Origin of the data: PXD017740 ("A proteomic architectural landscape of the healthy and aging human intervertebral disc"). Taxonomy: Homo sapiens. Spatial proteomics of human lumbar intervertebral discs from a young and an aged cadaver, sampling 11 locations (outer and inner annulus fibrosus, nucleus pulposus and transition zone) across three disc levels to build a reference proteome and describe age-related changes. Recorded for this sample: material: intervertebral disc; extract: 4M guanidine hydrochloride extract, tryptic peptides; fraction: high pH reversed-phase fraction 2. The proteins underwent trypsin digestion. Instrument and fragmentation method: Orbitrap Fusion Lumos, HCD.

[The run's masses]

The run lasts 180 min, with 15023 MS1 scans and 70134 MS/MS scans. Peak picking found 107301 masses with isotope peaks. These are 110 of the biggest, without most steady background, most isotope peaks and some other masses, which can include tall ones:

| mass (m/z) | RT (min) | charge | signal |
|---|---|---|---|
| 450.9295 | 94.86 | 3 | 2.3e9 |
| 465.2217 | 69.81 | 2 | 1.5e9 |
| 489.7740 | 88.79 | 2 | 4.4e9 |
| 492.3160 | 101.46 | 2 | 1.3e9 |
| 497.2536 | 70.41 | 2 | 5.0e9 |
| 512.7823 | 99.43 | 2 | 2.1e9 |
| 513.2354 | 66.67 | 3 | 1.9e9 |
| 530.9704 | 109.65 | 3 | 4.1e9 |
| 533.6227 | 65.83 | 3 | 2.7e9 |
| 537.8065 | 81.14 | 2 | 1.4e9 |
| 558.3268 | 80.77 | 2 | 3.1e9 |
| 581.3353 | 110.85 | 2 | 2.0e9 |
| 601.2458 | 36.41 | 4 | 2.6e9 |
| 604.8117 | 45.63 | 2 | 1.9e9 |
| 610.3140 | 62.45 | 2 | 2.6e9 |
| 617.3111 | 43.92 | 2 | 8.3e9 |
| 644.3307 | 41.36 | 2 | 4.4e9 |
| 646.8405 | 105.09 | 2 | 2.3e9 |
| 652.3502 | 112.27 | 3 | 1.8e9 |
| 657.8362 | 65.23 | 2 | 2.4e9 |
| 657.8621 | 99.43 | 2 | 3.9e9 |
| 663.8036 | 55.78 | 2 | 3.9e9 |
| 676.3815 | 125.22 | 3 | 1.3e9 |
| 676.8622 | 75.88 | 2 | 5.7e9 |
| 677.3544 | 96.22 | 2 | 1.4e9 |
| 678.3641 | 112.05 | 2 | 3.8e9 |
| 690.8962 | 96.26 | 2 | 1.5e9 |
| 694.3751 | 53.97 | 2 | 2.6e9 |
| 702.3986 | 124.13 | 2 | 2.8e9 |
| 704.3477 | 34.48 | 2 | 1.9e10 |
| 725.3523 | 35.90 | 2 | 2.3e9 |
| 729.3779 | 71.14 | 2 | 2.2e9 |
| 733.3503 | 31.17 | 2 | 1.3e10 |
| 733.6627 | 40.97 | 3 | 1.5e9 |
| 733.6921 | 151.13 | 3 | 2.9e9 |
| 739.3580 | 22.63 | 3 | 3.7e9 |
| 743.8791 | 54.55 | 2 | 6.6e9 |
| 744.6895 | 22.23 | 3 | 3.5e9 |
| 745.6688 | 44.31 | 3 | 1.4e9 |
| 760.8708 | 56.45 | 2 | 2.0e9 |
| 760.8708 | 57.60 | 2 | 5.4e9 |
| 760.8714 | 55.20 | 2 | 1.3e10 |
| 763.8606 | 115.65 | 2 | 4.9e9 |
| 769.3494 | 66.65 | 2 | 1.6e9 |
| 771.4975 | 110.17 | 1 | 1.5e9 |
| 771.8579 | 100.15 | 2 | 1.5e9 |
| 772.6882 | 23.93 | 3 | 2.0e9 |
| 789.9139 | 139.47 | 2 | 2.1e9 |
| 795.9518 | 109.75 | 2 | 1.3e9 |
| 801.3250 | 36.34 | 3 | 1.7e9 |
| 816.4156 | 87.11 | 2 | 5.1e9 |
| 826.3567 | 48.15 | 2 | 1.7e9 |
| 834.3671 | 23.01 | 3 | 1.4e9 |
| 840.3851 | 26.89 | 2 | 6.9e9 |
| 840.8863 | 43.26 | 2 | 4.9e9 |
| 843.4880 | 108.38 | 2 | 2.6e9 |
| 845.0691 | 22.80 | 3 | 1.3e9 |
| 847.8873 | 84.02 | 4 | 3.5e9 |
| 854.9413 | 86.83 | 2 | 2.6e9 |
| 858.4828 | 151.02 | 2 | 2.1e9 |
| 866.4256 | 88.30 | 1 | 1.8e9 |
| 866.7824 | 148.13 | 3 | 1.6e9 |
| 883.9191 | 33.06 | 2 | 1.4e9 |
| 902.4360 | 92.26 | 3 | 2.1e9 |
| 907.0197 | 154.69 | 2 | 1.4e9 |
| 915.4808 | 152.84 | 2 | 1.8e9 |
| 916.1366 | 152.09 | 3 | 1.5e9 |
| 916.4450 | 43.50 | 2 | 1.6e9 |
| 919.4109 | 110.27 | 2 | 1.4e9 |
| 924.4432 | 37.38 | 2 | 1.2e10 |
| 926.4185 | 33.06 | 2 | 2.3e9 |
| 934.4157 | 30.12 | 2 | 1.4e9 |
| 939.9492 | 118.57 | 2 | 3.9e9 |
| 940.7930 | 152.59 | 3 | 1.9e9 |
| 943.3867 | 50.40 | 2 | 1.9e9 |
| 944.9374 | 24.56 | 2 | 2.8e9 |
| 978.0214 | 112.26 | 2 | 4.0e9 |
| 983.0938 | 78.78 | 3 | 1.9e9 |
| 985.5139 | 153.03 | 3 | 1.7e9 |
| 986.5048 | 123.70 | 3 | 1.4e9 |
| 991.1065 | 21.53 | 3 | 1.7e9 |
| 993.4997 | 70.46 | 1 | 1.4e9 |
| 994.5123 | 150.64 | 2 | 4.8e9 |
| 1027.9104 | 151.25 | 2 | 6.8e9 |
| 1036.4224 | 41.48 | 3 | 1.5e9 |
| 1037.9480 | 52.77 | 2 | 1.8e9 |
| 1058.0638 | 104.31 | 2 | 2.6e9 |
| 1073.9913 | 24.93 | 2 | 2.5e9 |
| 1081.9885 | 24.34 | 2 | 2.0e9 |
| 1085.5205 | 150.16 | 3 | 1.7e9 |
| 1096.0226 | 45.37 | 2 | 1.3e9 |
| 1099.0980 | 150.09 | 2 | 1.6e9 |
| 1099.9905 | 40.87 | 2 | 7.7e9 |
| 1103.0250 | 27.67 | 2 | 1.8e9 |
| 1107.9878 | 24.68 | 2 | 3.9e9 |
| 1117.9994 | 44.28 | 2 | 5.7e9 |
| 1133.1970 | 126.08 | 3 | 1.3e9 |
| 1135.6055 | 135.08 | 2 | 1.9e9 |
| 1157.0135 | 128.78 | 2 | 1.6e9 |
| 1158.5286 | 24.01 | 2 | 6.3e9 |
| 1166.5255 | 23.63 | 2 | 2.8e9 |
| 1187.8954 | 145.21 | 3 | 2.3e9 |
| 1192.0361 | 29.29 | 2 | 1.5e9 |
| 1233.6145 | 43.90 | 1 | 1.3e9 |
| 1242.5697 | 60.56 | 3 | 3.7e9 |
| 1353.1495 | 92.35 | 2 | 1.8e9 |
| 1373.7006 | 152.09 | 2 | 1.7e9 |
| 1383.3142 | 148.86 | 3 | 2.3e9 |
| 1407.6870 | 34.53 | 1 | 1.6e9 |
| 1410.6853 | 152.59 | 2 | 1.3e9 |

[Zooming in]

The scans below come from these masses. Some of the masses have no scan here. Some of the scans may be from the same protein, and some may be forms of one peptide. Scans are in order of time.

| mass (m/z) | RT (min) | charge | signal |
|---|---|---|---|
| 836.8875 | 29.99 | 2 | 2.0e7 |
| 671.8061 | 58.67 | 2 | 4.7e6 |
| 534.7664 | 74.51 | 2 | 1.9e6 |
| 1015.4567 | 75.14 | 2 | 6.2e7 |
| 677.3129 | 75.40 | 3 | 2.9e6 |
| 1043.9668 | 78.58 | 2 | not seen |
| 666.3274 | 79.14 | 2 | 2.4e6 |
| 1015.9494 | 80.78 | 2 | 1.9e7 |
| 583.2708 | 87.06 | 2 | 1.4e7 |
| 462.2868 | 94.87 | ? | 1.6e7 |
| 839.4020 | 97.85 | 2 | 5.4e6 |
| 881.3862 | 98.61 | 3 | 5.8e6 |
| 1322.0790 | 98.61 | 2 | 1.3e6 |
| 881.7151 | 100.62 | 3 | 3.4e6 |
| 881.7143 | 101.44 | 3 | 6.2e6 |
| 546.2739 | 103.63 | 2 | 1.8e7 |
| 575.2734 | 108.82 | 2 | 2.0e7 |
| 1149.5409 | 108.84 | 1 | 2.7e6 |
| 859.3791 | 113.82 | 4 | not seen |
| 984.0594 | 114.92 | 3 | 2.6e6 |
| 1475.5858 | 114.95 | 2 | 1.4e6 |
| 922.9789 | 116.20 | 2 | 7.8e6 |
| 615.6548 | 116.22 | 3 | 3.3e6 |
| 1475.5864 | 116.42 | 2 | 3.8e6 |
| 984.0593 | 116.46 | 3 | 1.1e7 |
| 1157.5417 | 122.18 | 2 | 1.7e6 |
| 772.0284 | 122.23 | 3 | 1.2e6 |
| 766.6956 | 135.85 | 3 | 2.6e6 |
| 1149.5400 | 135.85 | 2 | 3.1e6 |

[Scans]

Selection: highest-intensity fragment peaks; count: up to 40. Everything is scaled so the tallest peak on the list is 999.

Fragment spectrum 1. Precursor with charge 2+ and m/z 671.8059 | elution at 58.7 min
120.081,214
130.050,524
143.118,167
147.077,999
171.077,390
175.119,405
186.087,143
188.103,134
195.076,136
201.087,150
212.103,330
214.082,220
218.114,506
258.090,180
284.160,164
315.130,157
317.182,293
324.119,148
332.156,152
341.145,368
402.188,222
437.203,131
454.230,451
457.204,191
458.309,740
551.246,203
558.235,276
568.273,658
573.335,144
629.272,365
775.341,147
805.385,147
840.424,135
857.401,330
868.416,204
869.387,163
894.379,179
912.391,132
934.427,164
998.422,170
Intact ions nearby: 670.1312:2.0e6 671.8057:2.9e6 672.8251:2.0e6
Possible peptides:
* NPELNPC[Carbamidomethyl]SVNAQ (prob. 99%)
Labelled peaks:
* 130.05 = y1-NH3
* 147.08 = y1
* 186.09 = internal NA
* 195.08 = b2-NH3
* 201.09 = y2-NH3
* 212.10 = b2
* 218.11 = y2
* 258.09 = internal PC[Carbamidomethyl]
* 315.13 = y3-NH3
* 324.12 = b3-NH3
* 332.16 = y3
* 341.15 = b3
* 437.20 = b4-NH3
* 454.23 = b4
* 551.25 = b5-NH3
* 558.24 = internal PC[Carbamidomethyl]SVN
* 568.27 = b5
* 629.27 = internal PC[Carbamidomethyl]SVNA
* 775.34 = y7
* 894.38 = b8-H2O
* 912.39 = b8

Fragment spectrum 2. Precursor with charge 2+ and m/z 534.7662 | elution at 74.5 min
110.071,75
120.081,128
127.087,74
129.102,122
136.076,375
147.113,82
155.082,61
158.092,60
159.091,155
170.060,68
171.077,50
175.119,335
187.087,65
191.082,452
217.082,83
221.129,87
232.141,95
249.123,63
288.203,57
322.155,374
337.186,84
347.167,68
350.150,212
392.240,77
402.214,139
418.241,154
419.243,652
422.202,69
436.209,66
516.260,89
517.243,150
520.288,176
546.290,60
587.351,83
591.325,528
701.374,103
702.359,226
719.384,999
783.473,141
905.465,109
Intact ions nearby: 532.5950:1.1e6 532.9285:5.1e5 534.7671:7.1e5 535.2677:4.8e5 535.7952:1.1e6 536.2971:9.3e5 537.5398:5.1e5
Possible peptides:
* YWQATPFR (prob. 99%)
Labelled peaks:
* 120.08 = immonium F
* 136.08 = immonium Y
* 158.09 = y1-NH3
* 159.09 = immonium W
* 175.12 = y1
* 322.16 = a2
* 350.15 = b2
* 402.21 = y3-NH3
* 419.24 = y3
* 520.29 = y4
* 591.33 = y5
* 701.37 = y6-H2O
* 702.36 = y6-NH3
* 719.38 = y6
* 905.47 = y7

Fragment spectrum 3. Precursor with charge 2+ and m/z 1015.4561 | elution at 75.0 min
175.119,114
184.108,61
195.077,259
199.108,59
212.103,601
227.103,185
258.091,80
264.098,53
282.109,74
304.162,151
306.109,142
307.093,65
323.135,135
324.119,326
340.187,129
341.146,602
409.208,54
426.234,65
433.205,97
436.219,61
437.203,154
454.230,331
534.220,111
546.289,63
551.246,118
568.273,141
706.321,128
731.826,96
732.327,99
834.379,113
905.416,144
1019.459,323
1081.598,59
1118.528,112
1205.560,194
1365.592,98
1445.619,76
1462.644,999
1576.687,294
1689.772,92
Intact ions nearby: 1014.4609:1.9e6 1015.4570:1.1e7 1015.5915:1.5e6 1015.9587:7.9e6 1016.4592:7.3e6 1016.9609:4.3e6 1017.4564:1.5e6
Compared with scan 1, the neutral mass is about 687.30 Da heavier. The peaks in common include that scan's b2, b3, b4 and b5. Shifted by that mass: scan 1's y1 to 834.38 (y6 here), y2 to 905.42 (y7 here), y3 to 1019.46 (y8 here), y7 to 1462.64 (y12 here).
Possible peptides:
* NPELNPC[Carbamidomethyl]SVNAQC[Carbamidomethyl]IEER (prob. 99%)
Labelled peaks:
* 175.12 = y1
* 184.11 = a2
* 195.08 = b2-NH3
* 199.11 = internal PE-CO
* 212.10 = b2
* 227.10 = internal PE
* 258.09 = internal PC[Carbamidomethyl]
* 304.16 = y2
* 323.14 = b3-H2O
* 324.12 = b3-NH3
* 340.19 = internal PEL
* 341.15 = b3
* 426.23 = a4
* 433.21 = y3
* 436.22 = b4-H2O
* 437.20 = b4-NH3
* 454.23 = b4
* 546.29 = y4
* 551.25 = b5-NH3
* 568.27 = b5
* 706.32 = y5
* 731.83 = y12^2
* 732.33 = y12^2 isotope
* 834.38 = y6
* 905.42 = y7
* 1019.46 = y8
* 1118.53 = y9
* 1205.56 = y10
* 1365.59 = y11
* 1445.62 = y12-NH3
* 1462.64 = y12
* 1576.69 = y13
* 1689.77 = y14

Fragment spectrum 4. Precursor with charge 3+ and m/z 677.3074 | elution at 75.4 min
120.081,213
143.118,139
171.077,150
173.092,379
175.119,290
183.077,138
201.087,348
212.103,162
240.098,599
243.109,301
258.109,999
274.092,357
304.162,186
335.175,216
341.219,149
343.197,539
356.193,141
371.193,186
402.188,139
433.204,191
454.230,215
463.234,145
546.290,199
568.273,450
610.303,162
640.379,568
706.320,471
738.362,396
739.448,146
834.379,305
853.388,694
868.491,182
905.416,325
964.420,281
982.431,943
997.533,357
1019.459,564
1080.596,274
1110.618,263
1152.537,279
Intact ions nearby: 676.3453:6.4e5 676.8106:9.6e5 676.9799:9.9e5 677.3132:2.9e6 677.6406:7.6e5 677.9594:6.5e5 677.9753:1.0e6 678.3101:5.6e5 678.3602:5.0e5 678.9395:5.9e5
The same neutral mass as scan 3, at another charge and at about the same time. Recurring here: that scan's y1, y2, y3, y4, y5, y6, y7 and y8.
Possible peptides:
* NPELNPC[Carbamidomethyl]SVNAQC[Carbamidomethyl]IEER (prob. 99%)
Labelled peaks:
* 175.12 = y1
* 212.10 = b2
* 304.16 = y2
* 433.20 = y3
* 454.23 = b4
* 546.29 = y4
* 568.27 = b5
* 706.32 = y5
* 834.38 = y6
* 905.42 = y7
* 1019.46 = y8
Probably co-isolated: NQLEEVPSALPR [z=2] - b2 243.11, b3 356.19, y6 640.38, y7 739.45, y8 868.49, y9 997.53, y10 1110.62

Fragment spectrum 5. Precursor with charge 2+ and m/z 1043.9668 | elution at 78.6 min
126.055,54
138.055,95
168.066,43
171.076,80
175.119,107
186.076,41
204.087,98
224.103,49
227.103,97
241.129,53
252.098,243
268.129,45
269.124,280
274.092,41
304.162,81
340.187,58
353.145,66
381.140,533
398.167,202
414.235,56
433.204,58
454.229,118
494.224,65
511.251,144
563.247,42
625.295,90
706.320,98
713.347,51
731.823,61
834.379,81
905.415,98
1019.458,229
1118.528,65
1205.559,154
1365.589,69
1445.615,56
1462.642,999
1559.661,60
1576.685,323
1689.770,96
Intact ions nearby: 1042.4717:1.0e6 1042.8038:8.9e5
Possible peptides:
* [Carbamidomethyl]-NPELNPC[Carbamidomethyl]SVNAQC[Carbamidomethyl]IEER (prob. 45%)
Labelled peaks:
* 175.12 = y1
* 227.10 = internal PE
* 241.13 = a2
* 252.10 = b2-NH3
* 269.12 = b2
* 304.16 = y2
* 340.19 = internal PEL
* 381.14 = b3-NH3
* 398.17 = b3
* 433.20 = y3
* 454.23 = internal PELN
* 494.22 = b4-NH3
* 511.25 = b4
* 625.30 = b5
* 706.32 = y5
* 731.82 = y12^2
* 834.38 = y6
* 905.42 = y7
* 1019.46 = y8
* 1118.53 = y9
* 1205.56 = y10
* 1365.59 = y11
* 1445.62 = y12-NH3
* 1462.64 = y12
* 1559.66 = y13-NH3
* 1576.69 = y13
* 1689.77 = y14

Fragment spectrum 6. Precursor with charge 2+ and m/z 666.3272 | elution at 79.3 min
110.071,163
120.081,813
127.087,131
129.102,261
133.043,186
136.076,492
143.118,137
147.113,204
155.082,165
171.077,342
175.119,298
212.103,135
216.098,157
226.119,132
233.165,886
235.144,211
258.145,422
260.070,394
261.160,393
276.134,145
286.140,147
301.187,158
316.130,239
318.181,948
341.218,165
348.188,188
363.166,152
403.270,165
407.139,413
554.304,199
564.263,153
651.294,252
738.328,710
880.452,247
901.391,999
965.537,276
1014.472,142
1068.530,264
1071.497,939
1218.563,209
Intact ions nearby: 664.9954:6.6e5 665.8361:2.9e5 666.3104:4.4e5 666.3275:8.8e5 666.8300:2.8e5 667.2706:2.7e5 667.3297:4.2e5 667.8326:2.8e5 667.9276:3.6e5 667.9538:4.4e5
Possible peptides:
* IFGLYSSTDNSK (prob. 99%)
Labelled peaks:
* 120.08 = immonium F
* 129.10 = y1-H2O
* 136.08 = immonium Y
* 147.11 = y1
* 233.17 = a2
* 261.16 = b2
* 318.18 = b3
* 348.19 = y3
* 564.26 = y5
* 651.29 = y6
* 738.33 = y7
* 901.39 = y8
* 1014.47 = y9
* 1071.50 = y10
* 1218.56 = y11

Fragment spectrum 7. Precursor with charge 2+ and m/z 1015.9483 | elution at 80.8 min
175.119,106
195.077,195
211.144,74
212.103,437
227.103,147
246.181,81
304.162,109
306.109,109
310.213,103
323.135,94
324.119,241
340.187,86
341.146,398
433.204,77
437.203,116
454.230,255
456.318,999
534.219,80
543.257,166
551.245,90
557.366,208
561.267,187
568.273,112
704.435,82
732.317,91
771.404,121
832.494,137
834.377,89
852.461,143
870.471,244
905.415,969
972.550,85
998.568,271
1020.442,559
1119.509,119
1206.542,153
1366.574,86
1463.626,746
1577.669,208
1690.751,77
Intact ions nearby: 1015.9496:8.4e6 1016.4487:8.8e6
Compared with scan 4, the neutral mass is about 0.98 Da heavier. Shared peaks include scan 4's b2, b4, b5, y1, y2, y3, y6 and y7. Shifted by that mass: scan 4's y8 to 1020.44.
Possible peptides:
* NPELNPC[Carbamidomethyl]SVN[Deamidated]AQC[Carbamidomethyl]IEER (prob. 99%)
Labelled peaks:
* 175.12 = y1
* 195.08 = b2-NH3
* 212.10 = b2
* 227.10 = internal PE
* 304.16 = y2
* 323.14 = b3-H2O
* 324.12 = b3-NH3
* 340.19 = internal PEL
* 341.15 = b3
* 433.20 = y3
* 437.20 = b4-NH3
* 454.23 = b4
* 551.25 = b5-NH3
* 568.27 = b5
* 732.32 = y12^2
* 834.38 = y6
* 905.42 = y7
* 1020.44 = y8
* 1119.51 = y9
* 1206.54 = y10
* 1366.57 = y11
* 1463.63 = y12
* 1577.67 = y13
* 1690.75 = y14

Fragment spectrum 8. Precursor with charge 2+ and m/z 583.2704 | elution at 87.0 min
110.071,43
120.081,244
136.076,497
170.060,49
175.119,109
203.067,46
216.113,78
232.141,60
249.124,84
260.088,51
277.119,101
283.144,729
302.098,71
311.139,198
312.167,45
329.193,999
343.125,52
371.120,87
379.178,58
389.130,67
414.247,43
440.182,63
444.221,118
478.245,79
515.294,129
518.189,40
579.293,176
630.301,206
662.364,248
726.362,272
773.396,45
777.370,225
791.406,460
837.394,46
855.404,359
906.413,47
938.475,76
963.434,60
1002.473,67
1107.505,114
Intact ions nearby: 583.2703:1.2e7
Possible peptides:
* YFEFTVM[Oxidation]GR (prob. 99%)
Labelled peaks:
* 120.08 = immonium F
* 136.08 = immonium Y
* 175.12 = y1
* 232.14 = y2
* 249.12 = internal FT
* 277.12 = internal FE
* 283.14 = a2
* 311.14 = b2
* 379.18 = y3
* 414.25 = y4-CH4SO
* 440.18 = b3
* 478.25 = y4
* 515.29 = y5-CH4SO
* 579.29 = y5
* 662.36 = y6-CH4SO
* 726.36 = y6
* 791.41 = y7-CH4SO
* 837.39 = y7-H2O
* 855.40 = y7
* 938.48 = y8-CH4SO
* 1002.47 = y8

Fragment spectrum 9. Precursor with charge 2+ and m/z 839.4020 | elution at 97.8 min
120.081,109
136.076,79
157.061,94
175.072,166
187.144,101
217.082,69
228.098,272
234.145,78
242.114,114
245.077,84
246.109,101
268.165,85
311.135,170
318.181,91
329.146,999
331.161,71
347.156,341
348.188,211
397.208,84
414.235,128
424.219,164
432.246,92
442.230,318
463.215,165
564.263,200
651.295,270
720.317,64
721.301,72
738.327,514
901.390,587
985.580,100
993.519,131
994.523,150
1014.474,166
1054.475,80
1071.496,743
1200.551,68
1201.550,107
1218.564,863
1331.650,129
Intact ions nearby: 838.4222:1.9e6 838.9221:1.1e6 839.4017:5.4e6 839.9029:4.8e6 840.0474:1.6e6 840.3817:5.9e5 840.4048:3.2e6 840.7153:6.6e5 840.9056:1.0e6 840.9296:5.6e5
Compared with scan 6, this peptide measures about 346.15 Da heavier. Recurring here: that scan's y3, y5, y6, y7, y8, y9, y10 and y11.
Possible peptides:
* SSATIFGLYSSTDNSK (prob. 99%)
Labelled peaks:
* 120.08 = immonium F
* 136.08 = immonium Y
* 157.06 = b2-H2O
* 175.07 = b2
* 217.08 = internal TD
* 228.10 = b3-H2O
* 234.15 = y2
* 246.11 = b3
* 318.18 = internal IFG
* 329.15 = b4-H2O
* 331.16 = y3-NH3
* 347.16 = b4
* 348.19 = y3
* 442.23 = b5-H2O
* 463.22 = y4
* 564.26 = y5
* 651.30 = y6
* 720.32 = y7-H2O
* 721.30 = y7-NH3
* 738.33 = y7
* 901.39 = y8
* 1014.47 = y9
* 1054.48 = y10-NH3
* 1071.50 = y10
* 1200.55 = y11-H2O
* 1218.56 = y11
* 1331.65 = y12

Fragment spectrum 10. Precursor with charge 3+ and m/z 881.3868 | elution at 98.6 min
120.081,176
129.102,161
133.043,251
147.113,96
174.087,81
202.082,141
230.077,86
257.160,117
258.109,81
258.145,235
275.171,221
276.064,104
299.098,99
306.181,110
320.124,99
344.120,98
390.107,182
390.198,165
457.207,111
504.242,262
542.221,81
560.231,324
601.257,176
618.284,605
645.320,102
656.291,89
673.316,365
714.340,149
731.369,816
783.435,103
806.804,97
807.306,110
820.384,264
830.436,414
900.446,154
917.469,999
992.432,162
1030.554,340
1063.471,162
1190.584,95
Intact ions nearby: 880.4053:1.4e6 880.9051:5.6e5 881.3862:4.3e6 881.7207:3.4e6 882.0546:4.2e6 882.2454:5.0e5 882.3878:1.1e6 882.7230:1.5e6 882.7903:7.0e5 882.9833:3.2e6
Possible peptides:
* NSDKDIFGDAC[Carbamidomethyl]DNC[Carbamidomethyl]LSVLNNDQK (prob. 99%)
Labelled peaks:
* 120.08 = immonium F
* 129.10 = y1-H2O
* 133.04 = immonium C(cam)
* 147.11 = y1
* 174.09 = a2
* 202.08 = b2
* 230.08 = internal DN
* 257.16 = y2-H2O
* 258.15 = y2-NH3
* 275.17 = y2
* 276.06 = internal C[Carbamidomethyl]D
* 299.10 = b3-H2O
* 320.12 = internal FGD
* 344.12 = internal NND
* 390.11 = internal C[Carbamidomethyl]DN
* 390.20 = y3
* 457.21 = internal LNND
* 504.24 = y4
* 542.22 = b5-H2O
* 560.23 = b5
* 601.26 = y5-NH3
* 618.28 = y5
* 645.32 = a6
* 656.29 = b6-NH3
* 673.32 = b6
* 714.34 = y6-NH3
* 731.37 = y6
* 806.80 = b14^2
* 807.31 = b14^2 isotope
* 820.38 = b7
* 830.44 = y7
* 900.45 = y8-NH3
* 917.47 = y8
* 992.43 = b9
* 1030.55 = y9
* 1063.47 = b10
* 1190.58 = y10

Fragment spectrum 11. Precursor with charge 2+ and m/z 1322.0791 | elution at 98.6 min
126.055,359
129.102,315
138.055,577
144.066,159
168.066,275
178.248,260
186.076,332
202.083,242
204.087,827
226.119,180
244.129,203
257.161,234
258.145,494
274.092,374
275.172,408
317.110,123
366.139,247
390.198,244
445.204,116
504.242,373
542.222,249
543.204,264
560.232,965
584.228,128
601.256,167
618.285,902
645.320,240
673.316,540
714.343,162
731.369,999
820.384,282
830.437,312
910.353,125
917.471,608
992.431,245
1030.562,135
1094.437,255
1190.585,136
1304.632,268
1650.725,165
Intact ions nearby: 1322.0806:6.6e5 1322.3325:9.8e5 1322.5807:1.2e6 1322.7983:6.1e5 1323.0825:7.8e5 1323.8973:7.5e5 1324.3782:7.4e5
Possible peptides:
* NSDKDIFGDAC[Carbamidomethyl]DNC[Carbamidomethyl]LSVLNNDQK picked at isotope +1 (prob. 99%)
Labelled peaks:
* 129.10 = y1-H2O
* 202.08 = b2
* 244.13 = internal DK
* 257.16 = y2-H2O
* 258.15 = y2-NH3
* 275.17 = y2
* 317.11 = b3
* 390.20 = y3
* 445.20 = b4
* 504.24 = y4
* 542.22 = b5-H2O
* 543.20 = b5-NH3
* 560.23 = b5
* 601.26 = y5-NH3
* 618.29 = y5
* 645.32 = a6
* 673.32 = b6
* 714.34 = y6-NH3
* 731.37 = y6
* 820.38 = b7
* 830.44 = y7
* 917.47 = y8
* 992.43 = b9
* 1030.56 = y9
* 1190.59 = y10
* 1304.63 = y11
* 1650.73 = y14

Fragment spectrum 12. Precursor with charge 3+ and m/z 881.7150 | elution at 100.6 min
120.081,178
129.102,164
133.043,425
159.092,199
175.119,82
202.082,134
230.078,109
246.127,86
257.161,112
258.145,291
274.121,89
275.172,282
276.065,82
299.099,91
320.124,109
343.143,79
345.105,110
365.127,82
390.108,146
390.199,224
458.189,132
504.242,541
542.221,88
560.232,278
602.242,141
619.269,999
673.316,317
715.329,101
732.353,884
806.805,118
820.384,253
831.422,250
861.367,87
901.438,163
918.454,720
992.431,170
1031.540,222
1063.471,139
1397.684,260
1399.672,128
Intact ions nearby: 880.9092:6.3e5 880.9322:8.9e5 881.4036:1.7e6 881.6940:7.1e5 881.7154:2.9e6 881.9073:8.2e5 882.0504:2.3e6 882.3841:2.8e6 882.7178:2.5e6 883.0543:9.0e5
Against scan 10, the neutral mass is about 0.98 Da heavier. Recurring here: that scan's b6, b7, b9, b10, b14^2, y2, y3 and y4. Moved by the same mass: that scan's y5 to 619.27, y6 to 732.35, y7 to 831.42, y8 to 918.45, y9 to 1031.54.
Possible peptides:
* NSDKDIFGDAC[Carbamidomethyl]DNC[Carbamidomethyl]LSVLN[Deamidated]NDQK (prob. 60%)
* NSDKDIFGDAC[Carbamidomethyl]DNC[Carbamidomethyl]LSVLNN[Deamidated]DQK (prob. 35%)
The doubt is over which residue is modified.
Labelled peaks (top candidate):
* 120.08 = immonium F
* 129.10 = y1-H2O
* 133.04 = immonium C(cam)
* 202.08 = b2
* 230.08 = internal DN
* 246.13 = internal C[Carbamidomethyl]L-CO
* 257.16 = y2-H2O
* 258.15 = y2-NH3
* 274.12 = internal C[Carbamidomethyl]L
* 275.17 = y2
* 276.07 = internal C[Carbamidomethyl]D
* 299.10 = b3-H2O
* 320.12 = internal FGD
* 345.11 = internal N[Deamidated]ND
* 390.11 = internal C[Carbamidomethyl]DN
* 390.20 = y3
* 458.19 = internal LN[Deamidated]ND
* 504.24 = y4
* 542.22 = b5-H2O
* 560.23 = b5
* 602.24 = y5-NH3
* 619.27 = y5
* 673.32 = b6
* 715.33 = y6-NH3
* 732.35 = y6
* 806.81 = b14^2
* 820.38 = b7
* 831.42 = y7
* 918.45 = y8
* 992.43 = b9
* 1031.54 = y9
* 1063.47 = b10

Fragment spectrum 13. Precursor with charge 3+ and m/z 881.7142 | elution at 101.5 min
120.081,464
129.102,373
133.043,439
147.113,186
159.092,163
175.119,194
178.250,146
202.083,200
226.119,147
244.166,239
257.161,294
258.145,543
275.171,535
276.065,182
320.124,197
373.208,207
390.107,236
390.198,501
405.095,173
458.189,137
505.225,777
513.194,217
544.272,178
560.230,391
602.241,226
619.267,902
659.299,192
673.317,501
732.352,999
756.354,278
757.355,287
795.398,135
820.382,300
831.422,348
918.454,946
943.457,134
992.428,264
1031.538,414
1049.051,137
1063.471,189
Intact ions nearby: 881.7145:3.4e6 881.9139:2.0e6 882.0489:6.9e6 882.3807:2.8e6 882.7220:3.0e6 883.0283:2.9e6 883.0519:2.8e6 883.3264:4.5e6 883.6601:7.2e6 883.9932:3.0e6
Compared with scan 10, the neutral mass is about 0.98 Da heavier. Shared peaks include that scan's b5, b6, b7, b9, b10, y1, y2 and y3. Shifted by that mass: scan 10's y4 to 505.23, y5 to 619.27, y6 to 732.35, y7 to 831.42, y8 to 918.45.
Possible peptides:
* NSDKDIFGDAC[Carbamidomethyl]DNC[Carbamidomethyl]LSVLNN[Deamidated]DQK (prob. 98%)
Labelled peaks:
* 120.08 = immonium F
* 129.10 = y1-H2O
* 133.04 = immonium C(cam)
* 147.11 = y1
* 202.08 = b2
* 257.16 = y2-H2O
* 258.15 = y2-NH3
* 275.17 = y2
* 276.07 = internal C[Carbamidomethyl]D
* 320.12 = internal FGD
* 390.11 = internal C[Carbamidomethyl]DN
* 390.20 = y3
* 458.19 = internal LNN[Deamidated]D
* 505.23 = y4
* 560.23 = b5
* 602.24 = y5-NH3
* 619.27 = y5
* 673.32 = b6
* 732.35 = y6
* 820.38 = b7
* 831.42 = y7
* 918.45 = y8
* 992.43 = b9
* 1031.54 = y9
* 1063.47 = b10

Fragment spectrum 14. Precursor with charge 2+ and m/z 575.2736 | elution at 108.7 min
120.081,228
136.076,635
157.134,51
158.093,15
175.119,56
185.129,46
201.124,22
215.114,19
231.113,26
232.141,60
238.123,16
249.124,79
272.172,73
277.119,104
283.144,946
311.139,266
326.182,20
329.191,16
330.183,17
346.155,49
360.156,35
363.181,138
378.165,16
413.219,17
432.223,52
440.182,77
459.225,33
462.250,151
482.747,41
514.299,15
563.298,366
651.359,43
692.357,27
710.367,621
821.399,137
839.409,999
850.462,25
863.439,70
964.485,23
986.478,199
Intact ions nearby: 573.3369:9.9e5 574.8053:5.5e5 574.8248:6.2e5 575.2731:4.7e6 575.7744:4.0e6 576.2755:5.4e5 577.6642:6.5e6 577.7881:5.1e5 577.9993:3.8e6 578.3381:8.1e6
Relative to scan 8, this peptide measures about 15.99 Da lighter. Shared peaks include scan 8's b2, b3, y1 and y2. Shifted by that mass: scan 8's y3 to 363.18, y4 to 462.25, y5 to 563.30, y6 to 710.37, y7 to 839.41.
Possible peptides:
* YFEFTVMGR (prob. 99%)
Labelled peaks:
* 120.08 = immonium F
* 136.08 = immonium Y
* 158.09 = y1-NH3
* 175.12 = y1
* 201.12 = internal TV
* 215.11 = y2-NH3
* 231.11 = internal FT-H2O
* 232.14 = y2
* 249.12 = internal FT
* 277.12 = internal FE
* 283.14 = a2
* 311.14 = b2
* 346.16 = y3-NH3
* 360.16 = internal EFT-H2O
* 363.18 = y3
* 378.17 = internal EFT
* 440.18 = b3
* 462.25 = y4
* 563.30 = y5
* 692.36 = y6-H2O
* 710.37 = y6
* 821.40 = y7-H2O
* 839.41 = y7
* 986.48 = y8

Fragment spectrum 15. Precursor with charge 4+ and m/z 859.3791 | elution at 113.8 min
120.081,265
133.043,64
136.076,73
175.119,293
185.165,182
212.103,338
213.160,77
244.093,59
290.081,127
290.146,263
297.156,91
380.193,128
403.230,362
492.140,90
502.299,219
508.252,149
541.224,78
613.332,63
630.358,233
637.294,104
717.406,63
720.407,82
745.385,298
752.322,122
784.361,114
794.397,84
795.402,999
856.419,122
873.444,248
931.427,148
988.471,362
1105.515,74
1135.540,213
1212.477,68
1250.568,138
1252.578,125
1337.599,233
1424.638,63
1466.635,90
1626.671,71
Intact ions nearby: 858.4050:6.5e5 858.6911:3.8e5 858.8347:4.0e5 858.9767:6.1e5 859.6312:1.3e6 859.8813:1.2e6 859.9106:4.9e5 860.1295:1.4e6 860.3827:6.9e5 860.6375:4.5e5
Possible peptides:
* LVPNPAQEDSNSDGVGDIC[Carbamidomethyl]ESDFDQDQVIDR (prob. 99%)
Labelled peaks:
* 120.08 = immonium F
* 133.04 = immonium C(cam)
* 175.12 = y1
* 185.17 = a2
* 212.10 = internal PN
* 213.16 = b2
* 244.09 = internal DQ
* 290.08 = internal C[Carbamidomethyl]E
* 290.15 = y2
* 297.16 = internal PAQ
* 380.19 = internal PNPA
* 403.23 = y3
* 492.14 = internal C[Carbamidomethyl]ESD
* 502.30 = y4
* 508.25 = internal PNPAQ
* 541.22 = internal PAQED
* 613.33 = y5-NH3
* 630.36 = y5
* 637.29 = internal PNPAQE
* 720.41 = b7
* 745.39 = y6
* 856.42 = y7-NH3
* 873.44 = y7
* 988.47 = y8
* 1135.54 = y9
* 1250.57 = y10
* 1252.58 = b12
* 1337.60 = y11
* 1424.64 = b14
* 1466.64 = y12
* 1626.67 = y13

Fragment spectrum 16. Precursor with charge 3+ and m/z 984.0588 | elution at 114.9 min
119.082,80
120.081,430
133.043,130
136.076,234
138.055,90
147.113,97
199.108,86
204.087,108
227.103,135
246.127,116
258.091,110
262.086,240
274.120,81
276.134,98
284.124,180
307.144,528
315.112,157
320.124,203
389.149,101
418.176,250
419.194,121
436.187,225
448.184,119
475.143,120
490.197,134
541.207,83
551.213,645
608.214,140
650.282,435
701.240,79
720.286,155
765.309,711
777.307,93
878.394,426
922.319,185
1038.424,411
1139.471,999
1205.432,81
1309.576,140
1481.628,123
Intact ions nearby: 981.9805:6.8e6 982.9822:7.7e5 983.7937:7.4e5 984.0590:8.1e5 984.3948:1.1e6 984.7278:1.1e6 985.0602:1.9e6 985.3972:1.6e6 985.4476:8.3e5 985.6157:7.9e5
Possible peptides:
* DGFQC[Carbamidomethyl]GPC[Carbamidomethyl]PEGYTGN[Deamidated]GITC[Carbamidomethyl]IDVDEC[Carbamidomethyl]K (prob. 90%)
Labelled peaks:
* 120.08 = immonium F
* 133.04 = immonium C(cam)
* 136.08 = immonium Y
* 147.11 = y1
* 199.11 = internal PE-CO
* 227.10 = internal PE
* 246.13 = internal C[Carbamidomethyl]I-CO
* 258.09 = internal PC[Carbamidomethyl]
* 262.09 = internal TC[Carbamidomethyl]
* 274.12 = internal C[Carbamidomethyl]I
* 276.13 = internal FQ
* 284.12 = internal PEG
* 307.14 = y2
* 315.11 = internal C[Carbamidomethyl]GP
* 320.12 = b3
* 389.15 = internal C[Carbamidomethyl]ID
* 418.18 = y3-H2O
* 436.19 = y3
* 448.18 = b4
* 475.14 = internal C[Carbamidomethyl]GPC[Carbamidomethyl]
* 490.20 = internal TC[Carbamidomethyl]ID
* 541.21 = internal PC[Carbamidomethyl]PEG
* 551.21 = y4
* 608.21 = b5
* 650.28 = y5
* 765.31 = y6
* 878.39 = y7
* 922.32 = b8
* 1038.42 = y8
* 1139.47 = y9
* 1205.43 = b11
* 1309.58 = y11
* 1481.63 = y13

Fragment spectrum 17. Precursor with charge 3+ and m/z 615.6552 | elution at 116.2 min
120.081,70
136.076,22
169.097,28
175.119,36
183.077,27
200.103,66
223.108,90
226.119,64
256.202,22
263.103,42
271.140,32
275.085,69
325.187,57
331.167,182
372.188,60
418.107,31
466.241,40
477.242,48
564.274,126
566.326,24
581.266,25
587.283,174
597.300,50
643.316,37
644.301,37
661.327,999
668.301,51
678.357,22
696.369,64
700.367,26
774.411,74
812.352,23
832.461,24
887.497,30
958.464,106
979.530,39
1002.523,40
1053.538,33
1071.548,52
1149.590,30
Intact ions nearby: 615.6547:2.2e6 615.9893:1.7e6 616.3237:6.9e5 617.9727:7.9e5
Possible peptides:
* AQATPQVFDLLPSSSQR (prob. 99%)
Labelled peaks:
* 120.08 = immonium F
* 175.12 = y1
* 183.08 = b2-NH3
* 200.10 = b2
* 226.12 = internal PQ
* 263.10 = internal FD
* 271.14 = b3
* 325.19 = internal PQV
* 331.17 = y6^2
* 372.19 = b4
* 477.24 = y4
* 564.27 = y5
* 587.28 = internal PQVFD
* 597.30 = b6
* 643.32 = y6-H2O
* 644.30 = y6-NH3
* 661.33 = y6
* 678.36 = b7-H2O
* 696.37 = b7
* 700.37 = internal PQVFDL
* 774.41 = y7
* 887.50 = y8
* 958.46 = b9
* 1002.52 = y9
* 1053.54 = b10-H2O
* 1071.55 = b10
* 1149.59 = y10

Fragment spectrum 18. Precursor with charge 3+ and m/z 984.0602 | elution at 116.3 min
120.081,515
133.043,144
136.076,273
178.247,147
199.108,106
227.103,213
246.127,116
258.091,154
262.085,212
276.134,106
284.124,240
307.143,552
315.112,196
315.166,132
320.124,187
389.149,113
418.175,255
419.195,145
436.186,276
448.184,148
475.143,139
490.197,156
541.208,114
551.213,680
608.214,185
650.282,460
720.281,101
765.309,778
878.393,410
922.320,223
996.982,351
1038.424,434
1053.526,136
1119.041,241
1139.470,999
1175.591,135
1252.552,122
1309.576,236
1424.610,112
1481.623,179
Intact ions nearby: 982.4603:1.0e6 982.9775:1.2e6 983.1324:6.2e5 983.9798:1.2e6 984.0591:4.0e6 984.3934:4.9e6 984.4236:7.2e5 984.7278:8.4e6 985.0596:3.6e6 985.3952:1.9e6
The same precursor as scan 16. Recurring here: scan 16's y4, y5, y6, y7, y8, y9, y11 and y13.
Possible peptides:
* DGFQC[Carbamidomethyl]GPC[Carbamidomethyl]PEGYTGN[Deamidated]GITC[Carbamidomethyl]IDVDEC[Carbamidomethyl]K (prob. 98%)
Labelled peaks:
* 120.08 = immonium F
* 133.04 = immonium C(cam)
* 136.08 = immonium Y
* 199.11 = internal PE-CO
* 227.10 = internal PE
* 258.09 = internal PC[Carbamidomethyl]
* 262.09 = internal TC[Carbamidomethyl]
* 276.13 = internal FQ
* 284.12 = internal PEG
* 307.14 = y2
* 315.11 = internal C[Carbamidomethyl]GP
* 320.12 = b3
* 389.15 = internal C[Carbamidomethyl]ID
* 418.18 = y3-H2O
* 436.19 = y3
* 448.18 = b4
* 475.14 = internal C[Carbamidomethyl]GPC[Carbamidomethyl]
* 490.20 = internal TC[Carbamidomethyl]ID
* 541.21 = internal PC[Carbamidomethyl]PEG
* 551.21 = y4
* 608.21 = b5
* 650.28 = y5
* 765.31 = y6
* 878.39 = y7
* 922.32 = b8
* 1038.42 = y8
* 1139.47 = y9
* 1252.55 = y10
* 1309.58 = y11
* 1424.61 = y12
* 1481.62 = y13

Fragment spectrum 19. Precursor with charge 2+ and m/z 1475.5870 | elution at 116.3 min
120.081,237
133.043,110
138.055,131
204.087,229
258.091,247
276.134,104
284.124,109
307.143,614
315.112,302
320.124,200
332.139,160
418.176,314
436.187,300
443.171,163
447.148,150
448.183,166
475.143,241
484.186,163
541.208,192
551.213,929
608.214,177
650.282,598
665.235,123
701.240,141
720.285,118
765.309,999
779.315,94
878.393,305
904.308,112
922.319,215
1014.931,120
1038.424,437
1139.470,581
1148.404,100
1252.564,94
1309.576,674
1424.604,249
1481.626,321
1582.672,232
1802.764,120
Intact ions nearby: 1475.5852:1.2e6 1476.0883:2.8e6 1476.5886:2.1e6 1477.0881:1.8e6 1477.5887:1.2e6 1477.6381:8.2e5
Same neutral mass as scan 18, at another charge and at about the same time. The peaks in common include that scan's y6, y7, y8, y9, y10, y11, y12 and y13.
Possible peptides:
* DGFQC[Carbamidomethyl]GPC[Carbamidomethyl]PEGYTGN[Deamidated]GITC[Carbamidomethyl]IDVDEC[Carbamidomethyl]K (prob. 99%)
Labelled peaks:
* 120.08 = immonium F
* 133.04 = immonium C(cam)
* 258.09 = internal PC[Carbamidomethyl]
* 276.13 = internal FQ
* 284.12 = internal PEG
* 307.14 = y2
* 315.11 = internal C[Carbamidomethyl]GP
* 320.12 = b3
* 418.18 = y3-H2O
* 436.19 = y3
* 443.17 = internal QC[Carbamidomethyl]GP
* 448.18 = b4
* 475.14 = internal C[Carbamidomethyl]GPC[Carbamidomethyl]
* 484.19 = internal PC[Carbamidomethyl]PE
* 541.21 = internal PC[Carbamidomethyl]PEG
* 551.21 = y4
* 608.21 = b5
* 650.28 = y5
* 665.24 = b6
* 765.31 = y6
* 878.39 = y7
* 904.31 = b8-H2O
* 922.32 = b8
* 1014.93 = y18^2
* 1038.42 = y8
* 1139.47 = y9
* 1252.56 = y10
* 1309.58 = y11
* 1424.60 = y12
* 1481.63 = y13
* 1582.67 = y14
* 1802.76 = y16

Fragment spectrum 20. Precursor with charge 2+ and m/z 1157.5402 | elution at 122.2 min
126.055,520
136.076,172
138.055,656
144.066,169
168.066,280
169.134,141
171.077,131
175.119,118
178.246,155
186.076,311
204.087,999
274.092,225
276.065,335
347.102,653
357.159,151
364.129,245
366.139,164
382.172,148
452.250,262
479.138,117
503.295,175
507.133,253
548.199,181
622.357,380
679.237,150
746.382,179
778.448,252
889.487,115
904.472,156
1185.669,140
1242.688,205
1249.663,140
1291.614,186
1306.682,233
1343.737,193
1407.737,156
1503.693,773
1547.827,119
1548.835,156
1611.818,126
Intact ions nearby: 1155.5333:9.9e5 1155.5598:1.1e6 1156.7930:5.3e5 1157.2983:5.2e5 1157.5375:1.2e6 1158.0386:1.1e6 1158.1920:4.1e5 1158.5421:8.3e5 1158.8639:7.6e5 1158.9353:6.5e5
Possible peptides:
* C[Carbamidomethyl]DAC[Carbamidomethyl]PVGFTGPM[Oxidation]VQGVGISFAK (prob. 90%)
Labelled peaks:
* 276.07 = b2
* 347.10 = b3
* 357.16 = internal C[Carbamidomethyl]PV
* 452.25 = y4
* 479.14 = a4
* 507.13 = b4
* 622.36 = y6
* 778.45 = y8
* 889.49 = y9-NH3
* 904.47 = y18^2
* 1185.67 = y12-CH4SO
* 1242.69 = y13-CH4SO
* 1249.66 = y12
* 1306.68 = y13
* 1343.74 = y14-CH4SO
* 1407.74 = y14
* 1547.83 = y16-CH4SO
* 1548.84 = y16-CH4SO isotope
* 1611.82 = y16

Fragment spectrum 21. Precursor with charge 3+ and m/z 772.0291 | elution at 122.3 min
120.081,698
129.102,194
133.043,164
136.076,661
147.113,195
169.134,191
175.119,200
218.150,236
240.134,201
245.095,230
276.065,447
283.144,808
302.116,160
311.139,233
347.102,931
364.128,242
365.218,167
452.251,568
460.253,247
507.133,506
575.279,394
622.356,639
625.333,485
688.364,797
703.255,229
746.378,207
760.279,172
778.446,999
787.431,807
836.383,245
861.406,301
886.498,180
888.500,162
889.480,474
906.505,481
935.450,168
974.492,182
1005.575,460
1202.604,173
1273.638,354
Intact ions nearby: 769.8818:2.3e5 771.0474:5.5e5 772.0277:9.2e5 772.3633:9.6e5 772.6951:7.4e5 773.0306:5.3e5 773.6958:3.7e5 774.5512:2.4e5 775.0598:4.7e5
Same neutral mass as scan 20, in a different charge state and at about the same time. Recurring here: scan 20's b2, b3, b4, y4, y6 and y8.
Possible peptides:
* C[Carbamidomethyl]DAC[Carbamidomethyl]PVGFTGPM[Oxidation]VQGVGISFAK (prob. 99%)
Labelled peaks:
* 120.08 = immonium F
* 129.10 = y1-H2O
* 133.04 = a1
* 147.11 = y1
* 218.15 = y2
* 245.10 = internal PM[Oxidation]
* 276.07 = b2
* 302.12 = internal GPM[Oxidation]
* 347.10 = b3
* 365.22 = y3
* 452.25 = y4
* 507.13 = b4
* 622.36 = y6
* 625.33 = y12^2
* 703.26 = b6
* 760.28 = b7
* 778.45 = y8
* 888.50 = y9-H2O
* 889.48 = y9-NH3
* 906.51 = y9
* 1005.58 = y10

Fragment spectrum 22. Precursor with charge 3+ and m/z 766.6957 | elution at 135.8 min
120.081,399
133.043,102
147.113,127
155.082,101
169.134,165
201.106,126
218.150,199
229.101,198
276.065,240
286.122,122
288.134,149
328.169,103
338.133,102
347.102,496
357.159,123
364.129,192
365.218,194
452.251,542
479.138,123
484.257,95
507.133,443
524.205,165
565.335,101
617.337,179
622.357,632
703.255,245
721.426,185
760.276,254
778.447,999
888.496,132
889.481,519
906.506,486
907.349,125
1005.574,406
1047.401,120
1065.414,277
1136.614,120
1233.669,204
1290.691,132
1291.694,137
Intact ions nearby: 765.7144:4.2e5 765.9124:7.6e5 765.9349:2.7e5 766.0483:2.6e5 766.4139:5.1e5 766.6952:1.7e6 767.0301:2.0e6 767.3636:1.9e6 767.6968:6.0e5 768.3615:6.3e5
Compared with scan 21, the neutral mass is about 16.00 Da lighter. The peaks in common include scan 21's y1, y2, y3, y4, y6, y8, y9 and y10. Shifted by that mass, divided by the ion's charge: scan 21's y12^2 to 617.34.
Possible peptides:
* C[Carbamidomethyl]DAC[Carbamidomethyl]PVGFTGPMVQGVGISFAK (prob. 99%)
Labelled peaks:
* 120.08 = immonium F
* 133.04 = a1
* 147.11 = y1
* 155.08 = internal GP
* 201.11 = internal PM-CO
* 218.15 = y2
* 229.10 = internal PM
* 276.07 = b2
* 286.12 = internal GPM
* 328.17 = internal PMV
* 347.10 = b3
* 357.16 = internal C[Carbamidomethyl]PV
* 365.22 = y3
* 452.25 = y4
* 479.14 = a4
* 507.13 = b4
* 565.34 = y5
* 617.34 = y12^2
* 622.36 = y6
* 703.26 = b6
* 721.43 = y7
* 760.28 = b7
* 778.45 = y8
* 888.50 = y9-H2O
* 889.48 = y9-NH3
* 906.51 = y9
* 907.35 = b8
* 1005.57 = y10
* 1047.40 = b10-H2O
* 1065.41 = b10
* 1136.61 = y11
* 1233.67 = y12
* 1290.69 = y13
* 1291.69 = y13 isotope

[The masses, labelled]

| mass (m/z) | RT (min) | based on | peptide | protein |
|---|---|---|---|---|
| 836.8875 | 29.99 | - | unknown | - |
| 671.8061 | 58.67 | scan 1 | NPELNPC[Carbamidomethyl]SVNAQ | THBS4 |
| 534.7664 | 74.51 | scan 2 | YWQATPFR | THBS4 (or a close relative) |
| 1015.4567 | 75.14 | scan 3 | NPELNPC[Carbamidomethyl]SVNAQC[Carbamidomethyl]IEER | THBS4 |
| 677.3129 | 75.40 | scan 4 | NPELNPC[Carbamidomethyl]SVNAQC[Carbamidomethyl]IEER | THBS4 |
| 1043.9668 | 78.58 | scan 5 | [Carbamidomethyl]-NPELNPC[Carbamidomethyl]SVNAQC[Carbamidomethyl]IEER (only a guess) | THBS4, if the peptide is right |
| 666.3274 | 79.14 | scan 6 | IFGLYSSTDNSK | THBS4 |
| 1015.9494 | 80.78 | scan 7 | NPELNPC[Carbamidomethyl]SVN[Deamidated]AQC[Carbamidomethyl]IEER | THBS4 |
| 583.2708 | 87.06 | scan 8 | YFEFTVM[Oxidation]GR | THBS4 |
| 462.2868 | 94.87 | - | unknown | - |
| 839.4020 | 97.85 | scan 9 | SSATIFGLYSSTDNSK | THBS4 |
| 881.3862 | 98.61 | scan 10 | NSDKDIFGDAC[Carbamidomethyl]DNC[Carbamidomethyl]LSVLNNDQK | THBS4 |
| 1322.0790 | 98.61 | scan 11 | NSDKDIFGDAC[Carbamidomethyl]DNC[Carbamidomethyl]LSVLNNDQK picked at isotope +1 | THBS4 |
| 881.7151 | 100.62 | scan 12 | NSDKDIFGDAC[Carbamidomethyl]DNC[Carbamidomethyl]LSVLN[Deamidated]NDQK (site uncertain) | THBS4 |
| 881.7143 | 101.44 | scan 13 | NSDKDIFGDAC[Carbamidomethyl]DNC[Carbamidomethyl]LSVLNN[Deamidated]DQK | THBS4 |
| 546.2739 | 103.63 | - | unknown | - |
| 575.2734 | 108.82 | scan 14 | YFEFTVMGR | THBS4 |
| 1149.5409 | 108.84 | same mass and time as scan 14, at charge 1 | YFEFTVMGR | THBS4 |
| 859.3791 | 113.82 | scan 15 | LVPNPAQEDSNSDGVGDIC[Carbamidomethyl]ESDFDQDQVIDR | THBS4 |
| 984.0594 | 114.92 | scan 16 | DGFQC[Carbamidomethyl]GPC[Carbamidomethyl]PEGYTGN[Deamidated]GITC[Carbamidomethyl]IDVDEC[Carbamidomethyl]K | THBS4 |
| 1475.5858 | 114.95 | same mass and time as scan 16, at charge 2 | DGFQC[Carbamidomethyl]GPC[Carbamidomethyl]PEGYTGN[Deamidated]GITC[Carbamidomethyl]IDVDEC[Carbamidomethyl]K | THBS4 |
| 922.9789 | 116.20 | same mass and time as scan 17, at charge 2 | AQATPQVFDLLPSSSQR | THBS4 |
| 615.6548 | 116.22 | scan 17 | AQATPQVFDLLPSSSQR | THBS4 |
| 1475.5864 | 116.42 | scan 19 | DGFQC[Carbamidomethyl]GPC[Carbamidomethyl]PEGYTGN[Deamidated]GITC[Carbamidomethyl]IDVDEC[Carbamidomethyl]K | THBS4 |
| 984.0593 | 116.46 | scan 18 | DGFQC[Carbamidomethyl]GPC[Carbamidomethyl]PEGYTGN[Deamidated]GITC[Carbamidomethyl]IDVDEC[Carbamidomethyl]K | THBS4 |
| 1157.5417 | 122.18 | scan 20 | C[Carbamidomethyl]DAC[Carbamidomethyl]PVGFTGPM[Oxidation]VQGVGISFAK | THBS4 |
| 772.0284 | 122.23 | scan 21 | C[Carbamidomethyl]DAC[Carbamidomethyl]PVGFTGPM[Oxidation]VQGVGISFAK | THBS4 |
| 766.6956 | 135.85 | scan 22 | C[Carbamidomethyl]DAC[Carbamidomethyl]PVGFTGPMVQGVGISFAK | THBS4 |
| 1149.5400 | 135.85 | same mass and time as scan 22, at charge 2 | C[Carbamidomethyl]DAC[Carbamidomethyl]PVGFTGPMVQGVGISFAK | THBS4 |

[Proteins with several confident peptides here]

- Scans 1, 2, 3, 4, 6, 7, 8, 9, 10, 11, 12, 13, 14, 15, 16, 17, 18, 19, 20, 21 and 22: 11 peptides of Thrombospondin-4 (THBS4, P35443). These scans cover residues 24-40, 70-94, 306-331, 350-371, 426-442, 533-555, 685-715 and 820-827 of its 961 residues. 1 of the peptides could also come from a close relative. Scan 5 may belong here too.